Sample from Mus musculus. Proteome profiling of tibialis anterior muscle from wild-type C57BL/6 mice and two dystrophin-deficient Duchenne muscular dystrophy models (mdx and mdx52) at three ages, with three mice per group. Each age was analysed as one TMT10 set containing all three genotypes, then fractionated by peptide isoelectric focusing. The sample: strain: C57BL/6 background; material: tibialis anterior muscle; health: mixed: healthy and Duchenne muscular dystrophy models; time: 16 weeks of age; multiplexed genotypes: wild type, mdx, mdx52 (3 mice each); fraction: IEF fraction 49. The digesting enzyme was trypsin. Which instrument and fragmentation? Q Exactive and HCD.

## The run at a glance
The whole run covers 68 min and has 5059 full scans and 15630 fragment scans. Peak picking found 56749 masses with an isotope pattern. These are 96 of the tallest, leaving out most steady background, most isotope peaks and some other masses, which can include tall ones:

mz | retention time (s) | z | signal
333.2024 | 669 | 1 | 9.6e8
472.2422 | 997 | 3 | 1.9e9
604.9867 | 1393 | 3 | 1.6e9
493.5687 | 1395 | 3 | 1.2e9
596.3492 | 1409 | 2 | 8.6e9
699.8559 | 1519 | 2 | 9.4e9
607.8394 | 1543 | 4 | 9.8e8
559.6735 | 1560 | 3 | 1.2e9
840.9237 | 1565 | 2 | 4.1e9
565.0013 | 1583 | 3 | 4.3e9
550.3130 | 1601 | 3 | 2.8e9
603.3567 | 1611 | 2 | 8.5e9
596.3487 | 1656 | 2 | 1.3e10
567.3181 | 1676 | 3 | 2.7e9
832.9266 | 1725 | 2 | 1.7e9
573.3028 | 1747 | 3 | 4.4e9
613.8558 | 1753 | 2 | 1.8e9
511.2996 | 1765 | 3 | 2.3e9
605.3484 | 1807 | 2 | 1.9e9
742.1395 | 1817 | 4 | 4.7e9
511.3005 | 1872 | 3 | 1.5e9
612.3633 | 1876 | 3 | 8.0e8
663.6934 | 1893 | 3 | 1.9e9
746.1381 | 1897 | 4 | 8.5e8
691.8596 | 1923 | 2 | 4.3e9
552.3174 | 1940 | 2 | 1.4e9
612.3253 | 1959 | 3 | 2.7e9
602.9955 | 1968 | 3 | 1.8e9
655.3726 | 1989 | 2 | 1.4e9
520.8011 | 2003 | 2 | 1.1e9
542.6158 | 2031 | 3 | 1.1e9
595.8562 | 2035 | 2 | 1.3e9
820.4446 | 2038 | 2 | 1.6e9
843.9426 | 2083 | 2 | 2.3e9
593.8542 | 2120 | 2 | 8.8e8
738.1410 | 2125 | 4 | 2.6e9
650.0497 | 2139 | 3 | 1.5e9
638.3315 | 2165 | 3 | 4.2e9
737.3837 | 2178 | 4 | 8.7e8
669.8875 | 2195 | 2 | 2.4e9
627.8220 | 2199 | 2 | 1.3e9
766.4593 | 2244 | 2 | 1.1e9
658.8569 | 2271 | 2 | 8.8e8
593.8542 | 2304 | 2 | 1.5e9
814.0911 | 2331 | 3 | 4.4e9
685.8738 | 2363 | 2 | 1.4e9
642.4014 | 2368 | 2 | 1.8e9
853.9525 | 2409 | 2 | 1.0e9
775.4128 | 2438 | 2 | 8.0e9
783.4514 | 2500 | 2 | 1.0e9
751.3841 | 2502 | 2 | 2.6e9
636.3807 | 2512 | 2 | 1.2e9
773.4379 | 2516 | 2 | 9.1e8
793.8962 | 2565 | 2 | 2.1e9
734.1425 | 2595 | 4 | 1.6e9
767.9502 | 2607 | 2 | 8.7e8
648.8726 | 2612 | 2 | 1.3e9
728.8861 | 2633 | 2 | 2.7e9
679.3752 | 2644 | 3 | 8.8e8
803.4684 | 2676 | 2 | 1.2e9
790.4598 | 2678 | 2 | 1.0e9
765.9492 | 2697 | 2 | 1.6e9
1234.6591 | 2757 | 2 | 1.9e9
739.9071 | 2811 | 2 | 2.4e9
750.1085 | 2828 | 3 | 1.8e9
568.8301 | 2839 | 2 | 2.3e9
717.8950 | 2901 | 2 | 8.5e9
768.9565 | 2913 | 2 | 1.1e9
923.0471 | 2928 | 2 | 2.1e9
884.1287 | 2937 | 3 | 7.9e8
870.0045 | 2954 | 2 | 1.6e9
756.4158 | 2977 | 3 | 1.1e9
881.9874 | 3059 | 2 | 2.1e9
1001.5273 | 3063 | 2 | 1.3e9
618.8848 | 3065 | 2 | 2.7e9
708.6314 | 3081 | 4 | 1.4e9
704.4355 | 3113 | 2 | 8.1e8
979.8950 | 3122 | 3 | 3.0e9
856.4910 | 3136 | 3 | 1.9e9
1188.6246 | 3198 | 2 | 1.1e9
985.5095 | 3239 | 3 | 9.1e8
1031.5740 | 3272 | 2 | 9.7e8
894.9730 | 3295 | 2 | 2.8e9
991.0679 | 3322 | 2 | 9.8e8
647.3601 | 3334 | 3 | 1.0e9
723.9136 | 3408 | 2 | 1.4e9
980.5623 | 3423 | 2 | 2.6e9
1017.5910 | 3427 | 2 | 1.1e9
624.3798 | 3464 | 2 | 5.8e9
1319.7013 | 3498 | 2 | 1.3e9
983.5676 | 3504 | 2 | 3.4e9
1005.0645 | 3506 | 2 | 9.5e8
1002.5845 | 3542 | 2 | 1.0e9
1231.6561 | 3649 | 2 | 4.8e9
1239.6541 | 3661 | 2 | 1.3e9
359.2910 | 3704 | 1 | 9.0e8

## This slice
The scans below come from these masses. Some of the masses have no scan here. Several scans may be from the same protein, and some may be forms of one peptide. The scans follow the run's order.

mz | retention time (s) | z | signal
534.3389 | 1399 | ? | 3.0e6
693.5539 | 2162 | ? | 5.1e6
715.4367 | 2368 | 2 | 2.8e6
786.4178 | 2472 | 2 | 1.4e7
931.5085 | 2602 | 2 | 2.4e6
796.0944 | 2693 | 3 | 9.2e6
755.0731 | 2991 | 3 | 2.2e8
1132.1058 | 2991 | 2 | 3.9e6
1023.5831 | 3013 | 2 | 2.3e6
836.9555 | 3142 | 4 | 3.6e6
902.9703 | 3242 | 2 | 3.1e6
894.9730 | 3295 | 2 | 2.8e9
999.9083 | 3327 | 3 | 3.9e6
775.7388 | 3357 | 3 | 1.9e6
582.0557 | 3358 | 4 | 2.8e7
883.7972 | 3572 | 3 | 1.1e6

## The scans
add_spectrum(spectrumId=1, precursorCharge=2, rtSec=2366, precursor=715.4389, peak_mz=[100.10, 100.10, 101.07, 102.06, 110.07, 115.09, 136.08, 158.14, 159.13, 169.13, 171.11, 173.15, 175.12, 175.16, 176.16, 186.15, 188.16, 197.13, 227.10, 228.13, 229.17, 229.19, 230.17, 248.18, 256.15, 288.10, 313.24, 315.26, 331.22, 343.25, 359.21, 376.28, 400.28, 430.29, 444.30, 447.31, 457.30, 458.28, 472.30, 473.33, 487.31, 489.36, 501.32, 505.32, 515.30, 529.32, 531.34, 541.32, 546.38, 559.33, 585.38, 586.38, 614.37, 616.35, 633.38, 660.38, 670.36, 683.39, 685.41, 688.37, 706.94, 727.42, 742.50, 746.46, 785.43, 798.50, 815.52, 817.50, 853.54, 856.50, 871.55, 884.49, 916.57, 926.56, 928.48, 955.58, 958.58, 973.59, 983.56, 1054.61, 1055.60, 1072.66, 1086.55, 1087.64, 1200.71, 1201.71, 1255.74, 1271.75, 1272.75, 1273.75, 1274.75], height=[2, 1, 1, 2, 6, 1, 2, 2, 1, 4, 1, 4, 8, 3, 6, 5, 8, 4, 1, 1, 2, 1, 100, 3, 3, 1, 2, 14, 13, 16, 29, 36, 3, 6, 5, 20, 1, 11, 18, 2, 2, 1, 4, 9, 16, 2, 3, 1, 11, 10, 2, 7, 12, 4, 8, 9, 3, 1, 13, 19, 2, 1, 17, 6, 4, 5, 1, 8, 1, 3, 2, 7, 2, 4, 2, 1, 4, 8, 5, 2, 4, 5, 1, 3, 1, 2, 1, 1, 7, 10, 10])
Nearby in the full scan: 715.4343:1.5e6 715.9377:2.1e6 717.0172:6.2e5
Sequence: [TMT6plex]-LESEPVVAK[TMT6plex] - 0.99
Source protein: Titin (Ttn, A2ASS6)
Peak assignments:
376.28  y1
447.31  y2
546.38  y3
742.50  y5
871.55  y6
958.58  y7
343.25  b1
472.30  b2
559.33  b3
688.37  b4
785.43  b5
884.49  b6
983.56  b7
1054.61  b8
430.29  y2-NH3
853.54  y6-H2O
541.32  b3-H2O
670.36  b4-H2O
315.26  a1
444.30  a2
531.34  a3
660.38  a4
856.50  a6
102.06  imm(E)
230.17  intact tag

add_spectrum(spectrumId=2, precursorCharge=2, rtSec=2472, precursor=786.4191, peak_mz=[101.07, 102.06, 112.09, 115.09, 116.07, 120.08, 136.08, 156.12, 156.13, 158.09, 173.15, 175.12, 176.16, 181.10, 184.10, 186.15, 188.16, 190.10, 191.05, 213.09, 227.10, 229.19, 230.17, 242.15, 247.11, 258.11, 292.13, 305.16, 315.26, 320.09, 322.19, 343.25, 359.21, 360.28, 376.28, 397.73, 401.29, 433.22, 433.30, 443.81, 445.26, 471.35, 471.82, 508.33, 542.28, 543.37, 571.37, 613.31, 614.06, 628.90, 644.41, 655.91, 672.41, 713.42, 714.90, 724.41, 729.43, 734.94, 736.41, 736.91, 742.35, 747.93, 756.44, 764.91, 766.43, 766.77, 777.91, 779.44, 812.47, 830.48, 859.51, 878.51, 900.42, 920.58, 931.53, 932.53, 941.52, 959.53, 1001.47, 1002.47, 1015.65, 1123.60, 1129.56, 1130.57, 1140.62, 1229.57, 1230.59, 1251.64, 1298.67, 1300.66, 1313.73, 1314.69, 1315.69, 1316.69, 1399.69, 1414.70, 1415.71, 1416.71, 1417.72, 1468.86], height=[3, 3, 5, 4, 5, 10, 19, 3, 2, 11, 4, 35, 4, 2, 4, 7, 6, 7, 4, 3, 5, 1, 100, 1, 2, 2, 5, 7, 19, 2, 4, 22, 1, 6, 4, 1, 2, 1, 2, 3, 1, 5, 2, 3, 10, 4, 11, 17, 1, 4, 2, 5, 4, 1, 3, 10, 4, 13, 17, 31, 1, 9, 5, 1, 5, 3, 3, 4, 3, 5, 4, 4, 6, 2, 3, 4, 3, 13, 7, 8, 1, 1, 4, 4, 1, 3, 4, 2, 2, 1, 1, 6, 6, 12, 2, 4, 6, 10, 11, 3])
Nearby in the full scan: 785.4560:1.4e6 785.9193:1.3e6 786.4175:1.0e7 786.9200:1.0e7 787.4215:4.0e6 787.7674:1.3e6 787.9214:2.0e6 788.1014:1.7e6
Sequence: [TMT6plex]-LK[Succinyl]TGTEYQFR - 0.90
Source protein: Titin (Ttn, A2ASS6)
Peak assignments:
175.12  y1
322.19  y2
613.31  y4
742.35  y5
900.42  y7
1001.47  y8
1229.57  y9
343.25  b1
571.37  b2
672.41  b3
729.43  b4
830.48  b5
959.53  b6
158.09  y1-NH3
305.16  y2-NH3
433.22  y3-NH3
812.47  b5-H2O
941.52  b6-H2O
315.26  a1
543.37  a2
644.41  a3
931.53  a6
101.07  imm(Q)
102.06  imm(E)
112.09  imm(R-NH3)
120.08  imm(F)
136.08  imm(Y)
230.17  intact tag
1002.47  y8 M+1
1230.59  y9 M+1

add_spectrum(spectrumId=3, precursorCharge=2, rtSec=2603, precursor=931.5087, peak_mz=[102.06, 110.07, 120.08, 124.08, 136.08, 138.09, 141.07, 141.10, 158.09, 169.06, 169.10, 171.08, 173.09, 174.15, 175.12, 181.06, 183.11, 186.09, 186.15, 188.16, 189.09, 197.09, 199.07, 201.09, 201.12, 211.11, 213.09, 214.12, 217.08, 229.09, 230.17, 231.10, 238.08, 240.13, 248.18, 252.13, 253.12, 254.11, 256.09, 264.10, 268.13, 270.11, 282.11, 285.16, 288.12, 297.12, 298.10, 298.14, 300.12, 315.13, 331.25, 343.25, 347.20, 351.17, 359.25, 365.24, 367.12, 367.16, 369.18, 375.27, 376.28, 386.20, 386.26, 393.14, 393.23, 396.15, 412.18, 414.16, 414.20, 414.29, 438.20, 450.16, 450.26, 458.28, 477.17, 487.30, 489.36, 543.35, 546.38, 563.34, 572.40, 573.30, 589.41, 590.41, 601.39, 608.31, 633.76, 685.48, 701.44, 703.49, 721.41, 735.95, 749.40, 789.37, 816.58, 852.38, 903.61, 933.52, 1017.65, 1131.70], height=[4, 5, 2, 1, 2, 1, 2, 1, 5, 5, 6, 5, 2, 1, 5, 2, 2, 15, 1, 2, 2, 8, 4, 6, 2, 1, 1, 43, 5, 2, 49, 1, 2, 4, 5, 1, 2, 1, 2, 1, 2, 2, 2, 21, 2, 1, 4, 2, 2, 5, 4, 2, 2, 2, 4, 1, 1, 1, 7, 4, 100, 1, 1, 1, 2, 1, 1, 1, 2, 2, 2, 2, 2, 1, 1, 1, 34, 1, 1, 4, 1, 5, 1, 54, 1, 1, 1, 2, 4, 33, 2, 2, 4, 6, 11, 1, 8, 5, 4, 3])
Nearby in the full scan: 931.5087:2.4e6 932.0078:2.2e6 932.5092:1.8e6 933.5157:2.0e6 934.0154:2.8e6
Sequence: VNAESTENNSLLTIK[TMT6plex] - 0.99
Source protein: Titin (Ttn, A2ASS6)
Peak assignments:
376.28  y1
489.36  y2
590.41  y3
703.49  y4
816.58  y5
903.61  y6
1017.65  y7
1131.70  y8
214.12  b2
285.16  b3
414.20  b4
359.25  y1-NH3
572.40  y3-H2O
685.48  y4-H2O
197.09  b2-NH3
268.13  b3-NH3
386.20  a4
158.09  int. NA-CO
171.08  int. ST-H2O
173.09  int. AE-CO
183.11  int. SL-H2O
186.09  int. NA
189.09  int. ST
199.07  int. ES-H2O
201.09  int. AE
201.12  int. SL
213.09  int. TE-H2O
217.08  int. ES
229.09  int. NN
231.10  int. TE
270.11  int. AES-H2O
288.12  int. AES
297.12  int. NAE-H2O
315.13  int. NAE
102.06  imm(E)
230.17  intact tag

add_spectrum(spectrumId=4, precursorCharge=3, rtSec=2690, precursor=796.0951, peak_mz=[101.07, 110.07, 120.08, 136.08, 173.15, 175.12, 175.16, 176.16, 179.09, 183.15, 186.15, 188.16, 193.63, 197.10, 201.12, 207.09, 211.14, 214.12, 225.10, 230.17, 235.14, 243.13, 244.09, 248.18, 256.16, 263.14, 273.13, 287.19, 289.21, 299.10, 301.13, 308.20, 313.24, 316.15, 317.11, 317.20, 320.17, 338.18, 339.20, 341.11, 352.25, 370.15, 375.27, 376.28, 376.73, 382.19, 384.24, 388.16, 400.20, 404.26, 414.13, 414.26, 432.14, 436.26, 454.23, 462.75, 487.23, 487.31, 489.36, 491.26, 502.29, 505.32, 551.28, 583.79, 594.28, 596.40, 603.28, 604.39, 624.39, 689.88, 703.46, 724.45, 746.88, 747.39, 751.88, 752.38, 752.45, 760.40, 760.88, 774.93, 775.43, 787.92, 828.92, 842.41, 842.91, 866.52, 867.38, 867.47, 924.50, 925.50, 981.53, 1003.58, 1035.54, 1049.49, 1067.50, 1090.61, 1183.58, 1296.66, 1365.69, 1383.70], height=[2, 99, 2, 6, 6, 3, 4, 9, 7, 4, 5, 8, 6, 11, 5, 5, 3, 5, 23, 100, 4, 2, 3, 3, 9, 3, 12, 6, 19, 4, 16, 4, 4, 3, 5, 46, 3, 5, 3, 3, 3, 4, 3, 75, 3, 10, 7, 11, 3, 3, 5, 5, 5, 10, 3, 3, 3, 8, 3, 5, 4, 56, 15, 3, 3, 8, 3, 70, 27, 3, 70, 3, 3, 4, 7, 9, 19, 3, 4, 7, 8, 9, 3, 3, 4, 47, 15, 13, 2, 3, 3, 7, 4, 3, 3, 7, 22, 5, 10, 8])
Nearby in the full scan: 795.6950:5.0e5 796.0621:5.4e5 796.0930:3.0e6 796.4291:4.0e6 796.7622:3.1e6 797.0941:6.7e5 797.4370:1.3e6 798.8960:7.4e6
Sequence: [TMT6plex]-SPPLQDGGSDISHYVVEK[TMT6plex] - 0.99
Source protein: Titin (Ttn, A2ASS6)
Peak assignments:
376.28  y1
505.32  y2
604.39  y3
703.46  y4
866.52  y5
1003.58  y6
502.29  y6^2
1090.61  y7
760.40  y12^2
1035.54  y17^2
317.20  b1
414.26  b2
624.39  b4
752.45  b5
867.47  b6
924.50  b7
1183.58  b10
1296.66  b11
1383.70  b12
760.88  b13^2
842.41  b14^2
487.31  y2-H2O
1365.69  b12-H2O
751.88  b13-H2O^2
289.21  a1
596.40  a4
724.45  a5
183.15  int. PL-CO
197.10  int. SH-CO
201.12  int. IS
207.09  int. SH-H2O
211.14  int. PL
225.10  int. SH
235.14  int. YV-CO
244.09  int. QD
263.14  int. YV
273.13  int. HY-CO
301.13  int. HY
308.20  int. PPL
316.15  int. SDI
317.11  int. DGGS
320.17  int. ISH-H2O
338.18  int. ISH
339.20  int. PLQ
370.15  int. SHY-H2O
388.16  int. SHY
400.20  int. HYV
436.26  int. PPLQ
454.23  int. PLQD
487.23  int. SHYV
551.28  int. PPLQD
101.07  imm(Q)
110.07  imm(H)
136.08  imm(Y)
230.17  intact tag
752.38  b13-H2O^2 M+1
842.91  b14^2 M+1
925.50  b7 M+1

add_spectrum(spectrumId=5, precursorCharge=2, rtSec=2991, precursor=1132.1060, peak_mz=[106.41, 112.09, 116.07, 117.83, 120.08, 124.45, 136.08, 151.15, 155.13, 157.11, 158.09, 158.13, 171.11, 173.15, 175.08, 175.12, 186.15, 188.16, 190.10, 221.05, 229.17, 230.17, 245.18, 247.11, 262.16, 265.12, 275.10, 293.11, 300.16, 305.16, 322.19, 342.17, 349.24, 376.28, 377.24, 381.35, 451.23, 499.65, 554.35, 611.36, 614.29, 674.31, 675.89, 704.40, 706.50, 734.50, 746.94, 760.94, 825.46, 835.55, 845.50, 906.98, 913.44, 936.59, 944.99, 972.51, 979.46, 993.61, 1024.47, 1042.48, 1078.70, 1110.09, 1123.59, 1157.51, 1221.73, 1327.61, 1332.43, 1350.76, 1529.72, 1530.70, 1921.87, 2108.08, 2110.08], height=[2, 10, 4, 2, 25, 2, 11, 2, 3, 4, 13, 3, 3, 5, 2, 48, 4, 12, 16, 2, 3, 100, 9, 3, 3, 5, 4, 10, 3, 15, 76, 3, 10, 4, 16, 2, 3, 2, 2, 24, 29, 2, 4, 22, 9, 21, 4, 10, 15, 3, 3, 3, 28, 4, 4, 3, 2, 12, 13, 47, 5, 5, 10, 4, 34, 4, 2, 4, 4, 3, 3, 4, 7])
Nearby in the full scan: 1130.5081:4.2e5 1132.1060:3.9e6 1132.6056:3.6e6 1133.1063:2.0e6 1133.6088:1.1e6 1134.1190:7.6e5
Sequence: [TMT6plex]-FK[TMT6plex]TTGLDEGLEYEFR - 0.99
Source protein: Titin (Ttn, A2ASS6)
Peak assignments:
175.12  y1
322.19  y2
451.23  y3
614.29  y4
913.44  y7
1042.48  y8
1157.51  y9
1327.61  y11
1529.72  y13
377.24  b1
734.50  b2
835.55  b3
936.59  b4
993.61  b5
1221.73  b7
611.36  b7^2
1350.76  b8
675.89  b8^2
704.40  b9^2
760.94  b10^2
825.46  b11^2
906.98  b12^2
157.11  y1-H2O
158.09  y1-NH3
305.16  y2-NH3
1024.47  y8-H2O
349.24  a1
706.50  a2
1123.59  precursor-NH3^2
171.11  int. GL
265.12  int. EY-CO
275.10  int. EY-H2O
293.11  int. EY
300.16  int. EGL
112.09  imm(R-NH3)
120.08  imm(F)
136.08  imm(Y)
230.17  intact tag

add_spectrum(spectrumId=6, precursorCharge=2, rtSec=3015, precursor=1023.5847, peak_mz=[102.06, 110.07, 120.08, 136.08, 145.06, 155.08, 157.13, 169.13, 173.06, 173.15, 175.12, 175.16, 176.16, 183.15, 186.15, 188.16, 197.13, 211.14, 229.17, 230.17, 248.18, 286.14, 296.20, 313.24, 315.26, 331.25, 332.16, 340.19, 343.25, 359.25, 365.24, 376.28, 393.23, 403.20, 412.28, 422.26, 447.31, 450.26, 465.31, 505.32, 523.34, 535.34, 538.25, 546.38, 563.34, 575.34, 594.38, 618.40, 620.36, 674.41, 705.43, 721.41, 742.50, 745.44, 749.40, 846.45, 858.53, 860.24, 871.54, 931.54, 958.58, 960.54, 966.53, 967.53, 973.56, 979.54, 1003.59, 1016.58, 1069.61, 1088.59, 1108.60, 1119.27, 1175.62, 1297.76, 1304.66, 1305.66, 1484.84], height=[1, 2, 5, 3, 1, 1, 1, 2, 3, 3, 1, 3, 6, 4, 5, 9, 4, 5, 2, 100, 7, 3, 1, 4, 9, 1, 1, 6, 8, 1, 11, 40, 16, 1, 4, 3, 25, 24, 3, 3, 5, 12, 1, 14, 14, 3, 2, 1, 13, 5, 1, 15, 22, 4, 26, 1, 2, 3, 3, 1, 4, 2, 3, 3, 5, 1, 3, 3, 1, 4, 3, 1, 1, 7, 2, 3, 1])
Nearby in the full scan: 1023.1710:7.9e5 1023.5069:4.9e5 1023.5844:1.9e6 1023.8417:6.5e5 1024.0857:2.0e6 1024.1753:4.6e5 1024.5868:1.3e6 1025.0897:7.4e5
Compared with scan 1, the neutral mass is about 616.29 Da heavier. Recurring here: scan 1's y1, y2, y3, y5, y6 and y7. Shifted by that mass: scan 1's b2 to 1088.59 (b8 here), b3 to 1175.62 (b9 here), b4 to 1304.66 (b10 here).
Sequence: [TMT6plex]-YGIGEPLESEPVVAK[TMT6plex] - 0.99
Source protein: Titin (Ttn, A2ASS6)
Peak assignments:
376.28  y1
447.31  y2
546.38  y3
742.50  y5
871.54  y6
958.58  y7
1297.76  y10
393.23  b1
450.26  b2
563.34  b3
620.36  b4
749.40  b5
846.45  b6
1088.59  b8
1175.62  b9
1304.66  b10
359.25  y1-NH3
1069.61  y8-H2O
365.24  a1
422.26  a2
535.34  a3
721.41  a5
169.13  int. PV-CO
183.15  int. PL-CO
197.13  int. PV
211.14  int. PL
296.20  int. PVV
340.19  int. EPL
102.06  imm(E)
136.08  imm(Y)
230.17  intact tag
1305.66  b10 M+1

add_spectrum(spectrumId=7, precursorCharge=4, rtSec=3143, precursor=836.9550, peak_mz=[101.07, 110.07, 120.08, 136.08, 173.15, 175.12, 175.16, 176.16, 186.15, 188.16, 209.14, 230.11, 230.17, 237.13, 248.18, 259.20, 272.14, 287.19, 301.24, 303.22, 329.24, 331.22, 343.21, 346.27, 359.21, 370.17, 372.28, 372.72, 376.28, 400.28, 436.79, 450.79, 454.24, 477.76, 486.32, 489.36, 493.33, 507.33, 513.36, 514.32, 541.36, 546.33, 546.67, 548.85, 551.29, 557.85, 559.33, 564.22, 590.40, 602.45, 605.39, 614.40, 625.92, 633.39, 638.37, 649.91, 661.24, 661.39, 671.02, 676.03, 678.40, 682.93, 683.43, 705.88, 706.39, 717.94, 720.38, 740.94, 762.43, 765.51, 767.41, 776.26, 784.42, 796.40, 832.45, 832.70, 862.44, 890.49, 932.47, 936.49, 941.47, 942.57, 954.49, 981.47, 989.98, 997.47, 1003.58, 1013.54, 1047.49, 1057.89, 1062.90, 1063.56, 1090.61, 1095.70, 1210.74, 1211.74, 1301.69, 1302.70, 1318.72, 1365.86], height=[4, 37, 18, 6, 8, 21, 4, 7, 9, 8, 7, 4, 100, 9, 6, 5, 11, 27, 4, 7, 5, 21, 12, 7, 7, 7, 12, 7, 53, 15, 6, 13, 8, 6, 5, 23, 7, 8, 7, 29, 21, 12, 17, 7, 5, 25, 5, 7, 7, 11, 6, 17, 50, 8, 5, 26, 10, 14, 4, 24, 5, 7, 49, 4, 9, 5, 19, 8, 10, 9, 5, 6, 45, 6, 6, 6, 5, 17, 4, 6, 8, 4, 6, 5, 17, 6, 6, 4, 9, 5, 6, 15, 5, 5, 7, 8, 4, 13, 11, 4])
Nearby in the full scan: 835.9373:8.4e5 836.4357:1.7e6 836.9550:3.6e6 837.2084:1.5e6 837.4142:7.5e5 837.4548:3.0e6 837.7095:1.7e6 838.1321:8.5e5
Sequence: [TMT6plex]-GINFTQLSIDNC[Carbamidomethyl]DRN[Deamidated]DAGK[TMT6plex]YILK[TMT6plex] selected as M+1 - 0.90
Source protein: Titin (Ttn, A2ASS6)
Peak assignments:
376.28  y1
489.36  y2
602.45  y3
765.51  y4
590.40  y6^2
625.92  y7^2
1365.86  y8
683.43  y8^2
740.94  y9^2
546.33  y10^3
1013.54  y13^2
676.03  y13^3
287.19  b1
400.28  b2
514.32  b3
661.39  b4
762.43  b5
890.49  b6
1003.58  b7
1090.61  b8
1318.72  b10
932.47  b14^2
989.98  b15^2
1047.49  b16^2
1301.69  b10-NH3
981.47  b15-NH3^2
259.20  a1
372.28  a2
486.32  a3
633.39  a4
832.45  precursor-NH3^4
101.07  imm(Q)
120.08  imm(F)
136.08  imm(Y)
230.17  intact tag
546.67  y10^3 M+1
832.70  precursor-NH3^4 M+1
1302.70  b10-NH3 M+1

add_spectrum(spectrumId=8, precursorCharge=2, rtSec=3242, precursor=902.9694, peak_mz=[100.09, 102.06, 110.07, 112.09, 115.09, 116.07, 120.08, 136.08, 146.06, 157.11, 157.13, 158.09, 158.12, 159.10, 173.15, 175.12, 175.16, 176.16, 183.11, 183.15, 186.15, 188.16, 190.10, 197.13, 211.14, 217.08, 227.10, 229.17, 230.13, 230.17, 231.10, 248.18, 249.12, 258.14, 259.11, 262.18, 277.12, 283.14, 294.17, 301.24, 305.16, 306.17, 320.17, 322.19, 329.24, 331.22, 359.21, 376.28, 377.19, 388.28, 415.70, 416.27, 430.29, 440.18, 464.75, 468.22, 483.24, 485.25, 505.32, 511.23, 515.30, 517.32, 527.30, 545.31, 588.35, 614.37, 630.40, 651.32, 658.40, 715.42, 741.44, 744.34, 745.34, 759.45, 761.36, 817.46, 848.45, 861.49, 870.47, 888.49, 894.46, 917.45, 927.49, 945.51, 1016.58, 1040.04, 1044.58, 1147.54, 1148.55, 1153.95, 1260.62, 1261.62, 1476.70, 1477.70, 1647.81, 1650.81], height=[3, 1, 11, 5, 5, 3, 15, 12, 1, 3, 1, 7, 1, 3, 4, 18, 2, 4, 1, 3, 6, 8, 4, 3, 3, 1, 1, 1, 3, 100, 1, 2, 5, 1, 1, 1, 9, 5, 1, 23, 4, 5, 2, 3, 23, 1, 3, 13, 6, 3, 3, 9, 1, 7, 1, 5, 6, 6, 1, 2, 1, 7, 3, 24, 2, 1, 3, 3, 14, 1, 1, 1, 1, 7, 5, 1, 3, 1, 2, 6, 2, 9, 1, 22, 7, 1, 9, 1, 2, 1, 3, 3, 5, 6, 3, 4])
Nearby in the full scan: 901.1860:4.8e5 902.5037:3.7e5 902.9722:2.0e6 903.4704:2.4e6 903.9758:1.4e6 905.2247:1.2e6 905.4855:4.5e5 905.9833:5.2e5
Sequence: [TMT6plex]-VSELTEGVP[Oxidation]YYFR - 0.75
Source protein: Titin (Ttn, A2ASS6), if the peptide is right
Peak assignments:
175.12  y1
322.19  y2
485.25  y3
761.36  y5
917.45  y7
1147.54  y9
1260.62  y10
1476.70  y12
329.24  b1
416.27  b2
545.31  b3
658.40  b4
759.45  b5
888.49  b6
945.51  b7
1044.58  b8
157.11  y1-H2O
158.09  y1-NH3
305.16  y2-NH3
468.22  y3-NH3
744.34  y5-NH3
527.30  b3-H2O
741.44  b5-H2O
870.47  b6-H2O
927.49  b7-H2O
301.24  a1
388.28  a2
517.32  a3
630.40  a4
1016.58  a8
894.46  precursor-NH3^2
217.08  int. SE
231.10  int. TE
249.12  int. P[Oxidation]Y-CO
277.12  int. P[Oxidation]Y
440.18  int. P[Oxidation]YY
102.06  imm(E)
112.09  imm(R-NH3)
120.08  imm(F)
136.08  imm(Y)
230.17  intact tag
1261.62  y10 M+1
1477.70  y12 M+1

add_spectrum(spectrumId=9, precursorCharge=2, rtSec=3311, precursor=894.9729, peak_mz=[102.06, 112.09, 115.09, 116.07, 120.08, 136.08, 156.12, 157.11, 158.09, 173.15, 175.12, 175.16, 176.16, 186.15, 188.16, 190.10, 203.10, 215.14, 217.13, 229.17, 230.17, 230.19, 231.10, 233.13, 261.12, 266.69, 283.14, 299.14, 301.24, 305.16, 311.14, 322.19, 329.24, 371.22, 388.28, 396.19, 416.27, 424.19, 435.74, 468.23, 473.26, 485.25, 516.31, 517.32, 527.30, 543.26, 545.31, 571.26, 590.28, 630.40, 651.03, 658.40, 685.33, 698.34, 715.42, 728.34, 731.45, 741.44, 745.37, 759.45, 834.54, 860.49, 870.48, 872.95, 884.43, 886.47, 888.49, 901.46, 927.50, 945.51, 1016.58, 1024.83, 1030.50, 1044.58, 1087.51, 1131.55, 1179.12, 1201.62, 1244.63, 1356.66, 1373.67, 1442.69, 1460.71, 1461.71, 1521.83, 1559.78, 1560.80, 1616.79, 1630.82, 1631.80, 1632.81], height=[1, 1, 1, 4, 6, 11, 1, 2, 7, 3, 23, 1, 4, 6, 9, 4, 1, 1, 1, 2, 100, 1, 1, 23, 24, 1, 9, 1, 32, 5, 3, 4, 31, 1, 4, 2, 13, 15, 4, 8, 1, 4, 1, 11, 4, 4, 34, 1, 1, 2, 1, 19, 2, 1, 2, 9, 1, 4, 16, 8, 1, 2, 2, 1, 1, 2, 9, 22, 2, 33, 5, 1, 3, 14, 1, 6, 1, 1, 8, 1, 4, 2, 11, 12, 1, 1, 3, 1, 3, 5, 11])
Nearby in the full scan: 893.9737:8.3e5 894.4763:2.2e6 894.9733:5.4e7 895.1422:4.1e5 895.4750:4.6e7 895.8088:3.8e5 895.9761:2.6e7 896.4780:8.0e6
Sequence: [TMT6plex]-VSELTEGVPYYFR - 0.99
Source protein: Titin (Ttn, A2ASS6)
Peak assignments:
175.12  y1
322.19  y2
485.25  y3
745.37  y5
901.46  y7
1030.50  y8
1131.55  y9
1244.63  y10
1373.67  y11
1460.71  y12
329.24  b1
416.27  b2
545.31  b3
658.40  b4
759.45  b5
888.49  b6
945.51  b7
1044.58  b8
157.11  y1-H2O
158.09  y1-NH3
305.16  y2-NH3
468.23  y3-NH3
728.34  y5-NH3
884.43  y7-NH3
1442.69  y12-H2O
527.30  b3-H2O
741.44  b5-H2O
870.48  b6-H2O
927.50  b7-H2O
301.24  a1
388.28  a2
517.32  a3
630.40  a4
731.45  a5
860.49  a6
1016.58  a8
886.47  precursor-NH3^2
203.10  int. TE-CO
215.14  int. LT
231.10  int. TE
233.13  int. PY-CO
261.12  int. PY
283.14  int. YF-CO
311.14  int. YF
424.19  int. PYY
571.26  int. PYYF
102.06  imm(E)
112.09  imm(R-NH3)
120.08  imm(F)
136.08  imm(Y)
230.17  intact tag
1461.71  y12 M+1

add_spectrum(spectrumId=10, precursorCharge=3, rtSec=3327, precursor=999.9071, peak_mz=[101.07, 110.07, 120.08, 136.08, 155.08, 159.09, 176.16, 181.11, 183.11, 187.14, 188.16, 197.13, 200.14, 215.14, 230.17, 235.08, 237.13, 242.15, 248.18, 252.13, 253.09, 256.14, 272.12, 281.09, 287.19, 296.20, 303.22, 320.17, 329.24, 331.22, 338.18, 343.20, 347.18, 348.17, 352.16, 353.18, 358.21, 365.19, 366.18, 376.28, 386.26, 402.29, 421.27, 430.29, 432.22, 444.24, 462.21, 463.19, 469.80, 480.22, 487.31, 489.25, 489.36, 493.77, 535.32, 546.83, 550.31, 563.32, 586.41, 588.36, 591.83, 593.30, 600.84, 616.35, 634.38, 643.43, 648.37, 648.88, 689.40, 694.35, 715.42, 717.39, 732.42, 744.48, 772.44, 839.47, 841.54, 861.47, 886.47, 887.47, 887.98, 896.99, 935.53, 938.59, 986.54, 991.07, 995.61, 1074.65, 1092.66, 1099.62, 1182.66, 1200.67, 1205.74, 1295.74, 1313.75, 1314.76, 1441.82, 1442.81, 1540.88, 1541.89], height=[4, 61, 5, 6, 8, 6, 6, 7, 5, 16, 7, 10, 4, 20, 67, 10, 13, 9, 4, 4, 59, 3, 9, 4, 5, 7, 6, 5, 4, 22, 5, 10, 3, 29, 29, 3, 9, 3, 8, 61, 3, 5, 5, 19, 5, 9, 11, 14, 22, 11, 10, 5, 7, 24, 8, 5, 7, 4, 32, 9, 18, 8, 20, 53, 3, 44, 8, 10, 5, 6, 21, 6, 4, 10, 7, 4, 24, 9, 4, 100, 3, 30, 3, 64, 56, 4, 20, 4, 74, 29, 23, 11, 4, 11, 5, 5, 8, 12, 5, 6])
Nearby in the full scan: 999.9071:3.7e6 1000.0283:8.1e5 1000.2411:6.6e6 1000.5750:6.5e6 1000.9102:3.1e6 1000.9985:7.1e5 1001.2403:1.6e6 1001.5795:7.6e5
Sequence: [TMT6plex]-TVGEVGDVITIQVHDIPGPPTGPIK[TMT6plex] - 0.99
Source protein: Titin (Ttn, A2ASS6)
Peak assignments:
376.28  y1
489.36  y2
586.41  y3
643.43  y4
744.48  y5
841.54  y6
421.27  y6^2
938.59  y7
469.80  y7^2
995.61  y8
1092.66  y9
546.83  y9^2
1205.74  y10
331.22  b1
430.29  b2
487.31  b3
616.35  b4
715.42  b5
772.44  b6
887.47  b7
986.54  b8
1099.62  b9
1200.67  b10
1313.75  b11
1441.82  b12
1540.88  b13
839.47  b14^2
896.99  b15^2
1074.65  y9-H2O
1182.66  b10-H2O
1295.74  b11-H2O
887.98  b15-H2O^2
303.22  a1
402.29  a2
588.36  a4
155.08  int. PG
187.14  int. IT-CO
197.13  int. IT-H2O
215.14  int. IT
237.13  int. VH
242.15  int. IQ
252.13  int. PGP
253.09  int. HD
272.12  int. VGD
343.20  int. TIQ
352.16  int. VHD
353.18  int. GPPT
365.19  int. QVH
366.18  int. HDI
480.22  int. QVHD
563.32  int. PPTGPI
101.07  imm(Q)
110.07  imm(H)
230.17  intact tag
1314.76  b11 M+1
1442.81  b12 M+1
1541.89  b13 M+1

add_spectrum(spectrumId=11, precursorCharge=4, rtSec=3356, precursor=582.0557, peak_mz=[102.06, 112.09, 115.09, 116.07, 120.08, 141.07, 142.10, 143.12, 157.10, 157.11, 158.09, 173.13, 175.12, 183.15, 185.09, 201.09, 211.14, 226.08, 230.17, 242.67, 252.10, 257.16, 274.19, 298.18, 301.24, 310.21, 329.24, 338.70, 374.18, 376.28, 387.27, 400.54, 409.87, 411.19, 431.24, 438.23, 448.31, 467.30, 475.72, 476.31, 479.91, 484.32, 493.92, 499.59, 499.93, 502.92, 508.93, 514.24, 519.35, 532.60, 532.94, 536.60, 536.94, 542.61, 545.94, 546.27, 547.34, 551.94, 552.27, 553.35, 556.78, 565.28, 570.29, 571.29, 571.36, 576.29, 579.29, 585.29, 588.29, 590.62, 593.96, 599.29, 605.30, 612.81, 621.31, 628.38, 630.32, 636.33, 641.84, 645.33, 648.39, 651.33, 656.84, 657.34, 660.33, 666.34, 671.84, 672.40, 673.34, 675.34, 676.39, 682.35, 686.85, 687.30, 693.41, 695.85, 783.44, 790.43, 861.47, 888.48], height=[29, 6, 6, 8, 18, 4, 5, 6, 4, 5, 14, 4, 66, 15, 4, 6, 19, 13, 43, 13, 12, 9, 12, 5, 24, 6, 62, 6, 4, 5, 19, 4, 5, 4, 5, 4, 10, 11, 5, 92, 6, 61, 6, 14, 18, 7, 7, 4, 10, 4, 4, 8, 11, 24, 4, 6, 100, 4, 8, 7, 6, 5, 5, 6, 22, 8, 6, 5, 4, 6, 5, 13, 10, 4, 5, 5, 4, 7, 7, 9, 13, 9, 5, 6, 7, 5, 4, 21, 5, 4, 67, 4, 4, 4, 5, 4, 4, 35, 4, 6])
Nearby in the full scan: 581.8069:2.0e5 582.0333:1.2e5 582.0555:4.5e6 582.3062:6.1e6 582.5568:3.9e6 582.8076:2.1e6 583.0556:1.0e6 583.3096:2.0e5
Sequence: [TMT6plex]-VFAENAAGLSLPSETSPLVR with a calcium ion in place of two protons (+37.947 Da) (unlocalised) - 0.90
Source protein: Titin (Ttn, A2ASS6)
Peak assignments:
175.12  y1
274.19  y2
387.27  y3
484.32  y4
242.67  y4^2
571.36  y5
672.40  y6
329.24  b1
476.31  b2
547.34  b3
676.39  b4
790.43  b5
861.47  b6
157.11  y1-H2O
158.09  y1-NH3
257.16  y2-NH3
467.30  y4-NH3
553.35  y5-H2O
411.19  y7-H2O^2
660.33  y12-NH3^2
301.24  a1
448.31  a2
519.35  a3
648.39  a4
157.10  int. PS-CO
183.15  int. LP-CO
185.09  int. PS
201.09  int. AE
211.14  int. LP
298.18  int. SLP
310.21  int. PLV
102.06  imm(E)
112.09  imm(R-NH3)
120.08  imm(F)
230.17  intact tag

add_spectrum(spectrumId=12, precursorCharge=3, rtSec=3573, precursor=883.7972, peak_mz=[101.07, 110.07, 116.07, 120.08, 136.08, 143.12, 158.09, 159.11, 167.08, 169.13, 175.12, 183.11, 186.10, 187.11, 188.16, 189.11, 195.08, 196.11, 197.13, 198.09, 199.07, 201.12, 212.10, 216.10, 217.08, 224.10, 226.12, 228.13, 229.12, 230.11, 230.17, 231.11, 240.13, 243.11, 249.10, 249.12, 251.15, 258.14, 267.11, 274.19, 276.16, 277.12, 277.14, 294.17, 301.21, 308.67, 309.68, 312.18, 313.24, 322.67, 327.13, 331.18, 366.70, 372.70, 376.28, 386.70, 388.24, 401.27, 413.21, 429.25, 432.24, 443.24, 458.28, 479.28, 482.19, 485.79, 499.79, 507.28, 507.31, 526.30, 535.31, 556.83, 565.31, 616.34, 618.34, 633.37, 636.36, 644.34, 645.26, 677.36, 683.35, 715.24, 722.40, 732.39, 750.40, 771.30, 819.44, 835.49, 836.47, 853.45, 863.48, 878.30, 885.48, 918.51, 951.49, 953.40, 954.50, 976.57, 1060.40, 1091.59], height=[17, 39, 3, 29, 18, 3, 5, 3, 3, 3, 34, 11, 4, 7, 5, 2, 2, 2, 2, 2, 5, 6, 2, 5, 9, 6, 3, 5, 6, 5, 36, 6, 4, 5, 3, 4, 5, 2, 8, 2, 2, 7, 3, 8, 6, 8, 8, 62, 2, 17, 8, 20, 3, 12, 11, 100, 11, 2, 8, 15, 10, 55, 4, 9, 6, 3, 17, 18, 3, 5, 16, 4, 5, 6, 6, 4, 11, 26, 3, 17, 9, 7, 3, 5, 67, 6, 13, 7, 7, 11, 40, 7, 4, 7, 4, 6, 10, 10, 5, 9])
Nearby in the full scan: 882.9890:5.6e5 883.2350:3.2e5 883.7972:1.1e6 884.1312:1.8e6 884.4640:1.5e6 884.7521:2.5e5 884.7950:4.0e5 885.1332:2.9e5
Sequence: [TMT6plex]-ASFTNIIDTQFEVTGLLE[Methyl]DHR - 0.75; else [TMT6plex]-ASFTNIIDTQFEVTGLLED[Methyl]HR - 0.15
Source protein: Titin (Ttn, A2ASS6)
Peak assignments, assuming the first:
175.12  y1
312.18  y2
683.35  y5
853.45  y7
954.50  y8
301.21  b1
388.24  b2
535.31  b3
636.36  b4
750.40  b5
863.48  b6
976.57  b7
1091.59  b8
158.09  y1-NH3
294.17  y2-H2O
277.12  y4-NH3^2
618.34  b4-H2O
732.39  b5-H2O
507.31  a3
722.40  a5
835.49  a6
240.13  int. VTG-H2O
258.14  int. VTG
101.07  imm(Q)
110.07  imm(H)
120.08  imm(F)
230.17  intact tag

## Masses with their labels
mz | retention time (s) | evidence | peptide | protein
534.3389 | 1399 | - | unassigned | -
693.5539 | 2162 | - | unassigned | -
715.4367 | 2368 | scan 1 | [TMT6plex]-LESEPVVAK[TMT6plex] | Ttn
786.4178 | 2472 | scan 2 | [TMT6plex]-LK[Succinyl]TGTEYQFR | Ttn
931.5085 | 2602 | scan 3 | VNAESTENNSLLTIK[TMT6plex] | Ttn
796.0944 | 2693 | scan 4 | [TMT6plex]-SPPLQDGGSDISHYVVEK[TMT6plex] | Ttn
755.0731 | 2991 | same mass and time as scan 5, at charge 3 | [TMT6plex]-FK[TMT6plex]TTGLDEGLEYEFR | Ttn
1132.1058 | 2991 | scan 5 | [TMT6plex]-FK[TMT6plex]TTGLDEGLEYEFR | Ttn
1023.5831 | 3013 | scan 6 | [TMT6plex]-YGIGEPLESEPVVAK[TMT6plex] | Ttn
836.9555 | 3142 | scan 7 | [TMT6plex]-GINFTQLSIDNC[Carbamidomethyl]DRN[Deamidated]DAGK[TMT6plex]YILK[TMT6plex] selected as M+1 | Ttn
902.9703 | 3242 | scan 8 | [TMT6plex]-VSELTEGVP[Oxidation]YYFR (uncertain) | Ttn, if the peptide is right
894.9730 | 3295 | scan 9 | [TMT6plex]-VSELTEGVPYYFR | Ttn
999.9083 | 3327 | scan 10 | [TMT6plex]-TVGEVGDVITIQVHDIPGPPTGPIK[TMT6plex] | Ttn
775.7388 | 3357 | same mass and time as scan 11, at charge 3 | [TMT6plex]-VFAENAAGLSLPSETSPLVR, carrying a calcium ion in place of two protons (+37.947 Da) at an undetermined site | Ttn
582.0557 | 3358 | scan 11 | [TMT6plex]-VFAENAAGLSLPSETSPLVR with a calcium ion in place of two protons (+37.947 Da) (unlocalised) | Ttn
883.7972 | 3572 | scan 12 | [TMT6plex]-ASFTNIIDTQFEVTGLLE[Methyl]DHR (site uncertain) | Ttn

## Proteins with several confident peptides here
- Scans 1, 2, 3, 4, 5, 6, 7, 9, 10, 11 and 12: 11 peptides of Titin (Ttn, A2ASS6). These scans cover residues 22932-22956, 23983-23997, 24277-24297, 25176-25185, 25530-25547, 25863-25885, 26353-26367, 27846-27865, 28835-28849 and 30298-30310 of its 35213 residues. Scan 8 may belong here too.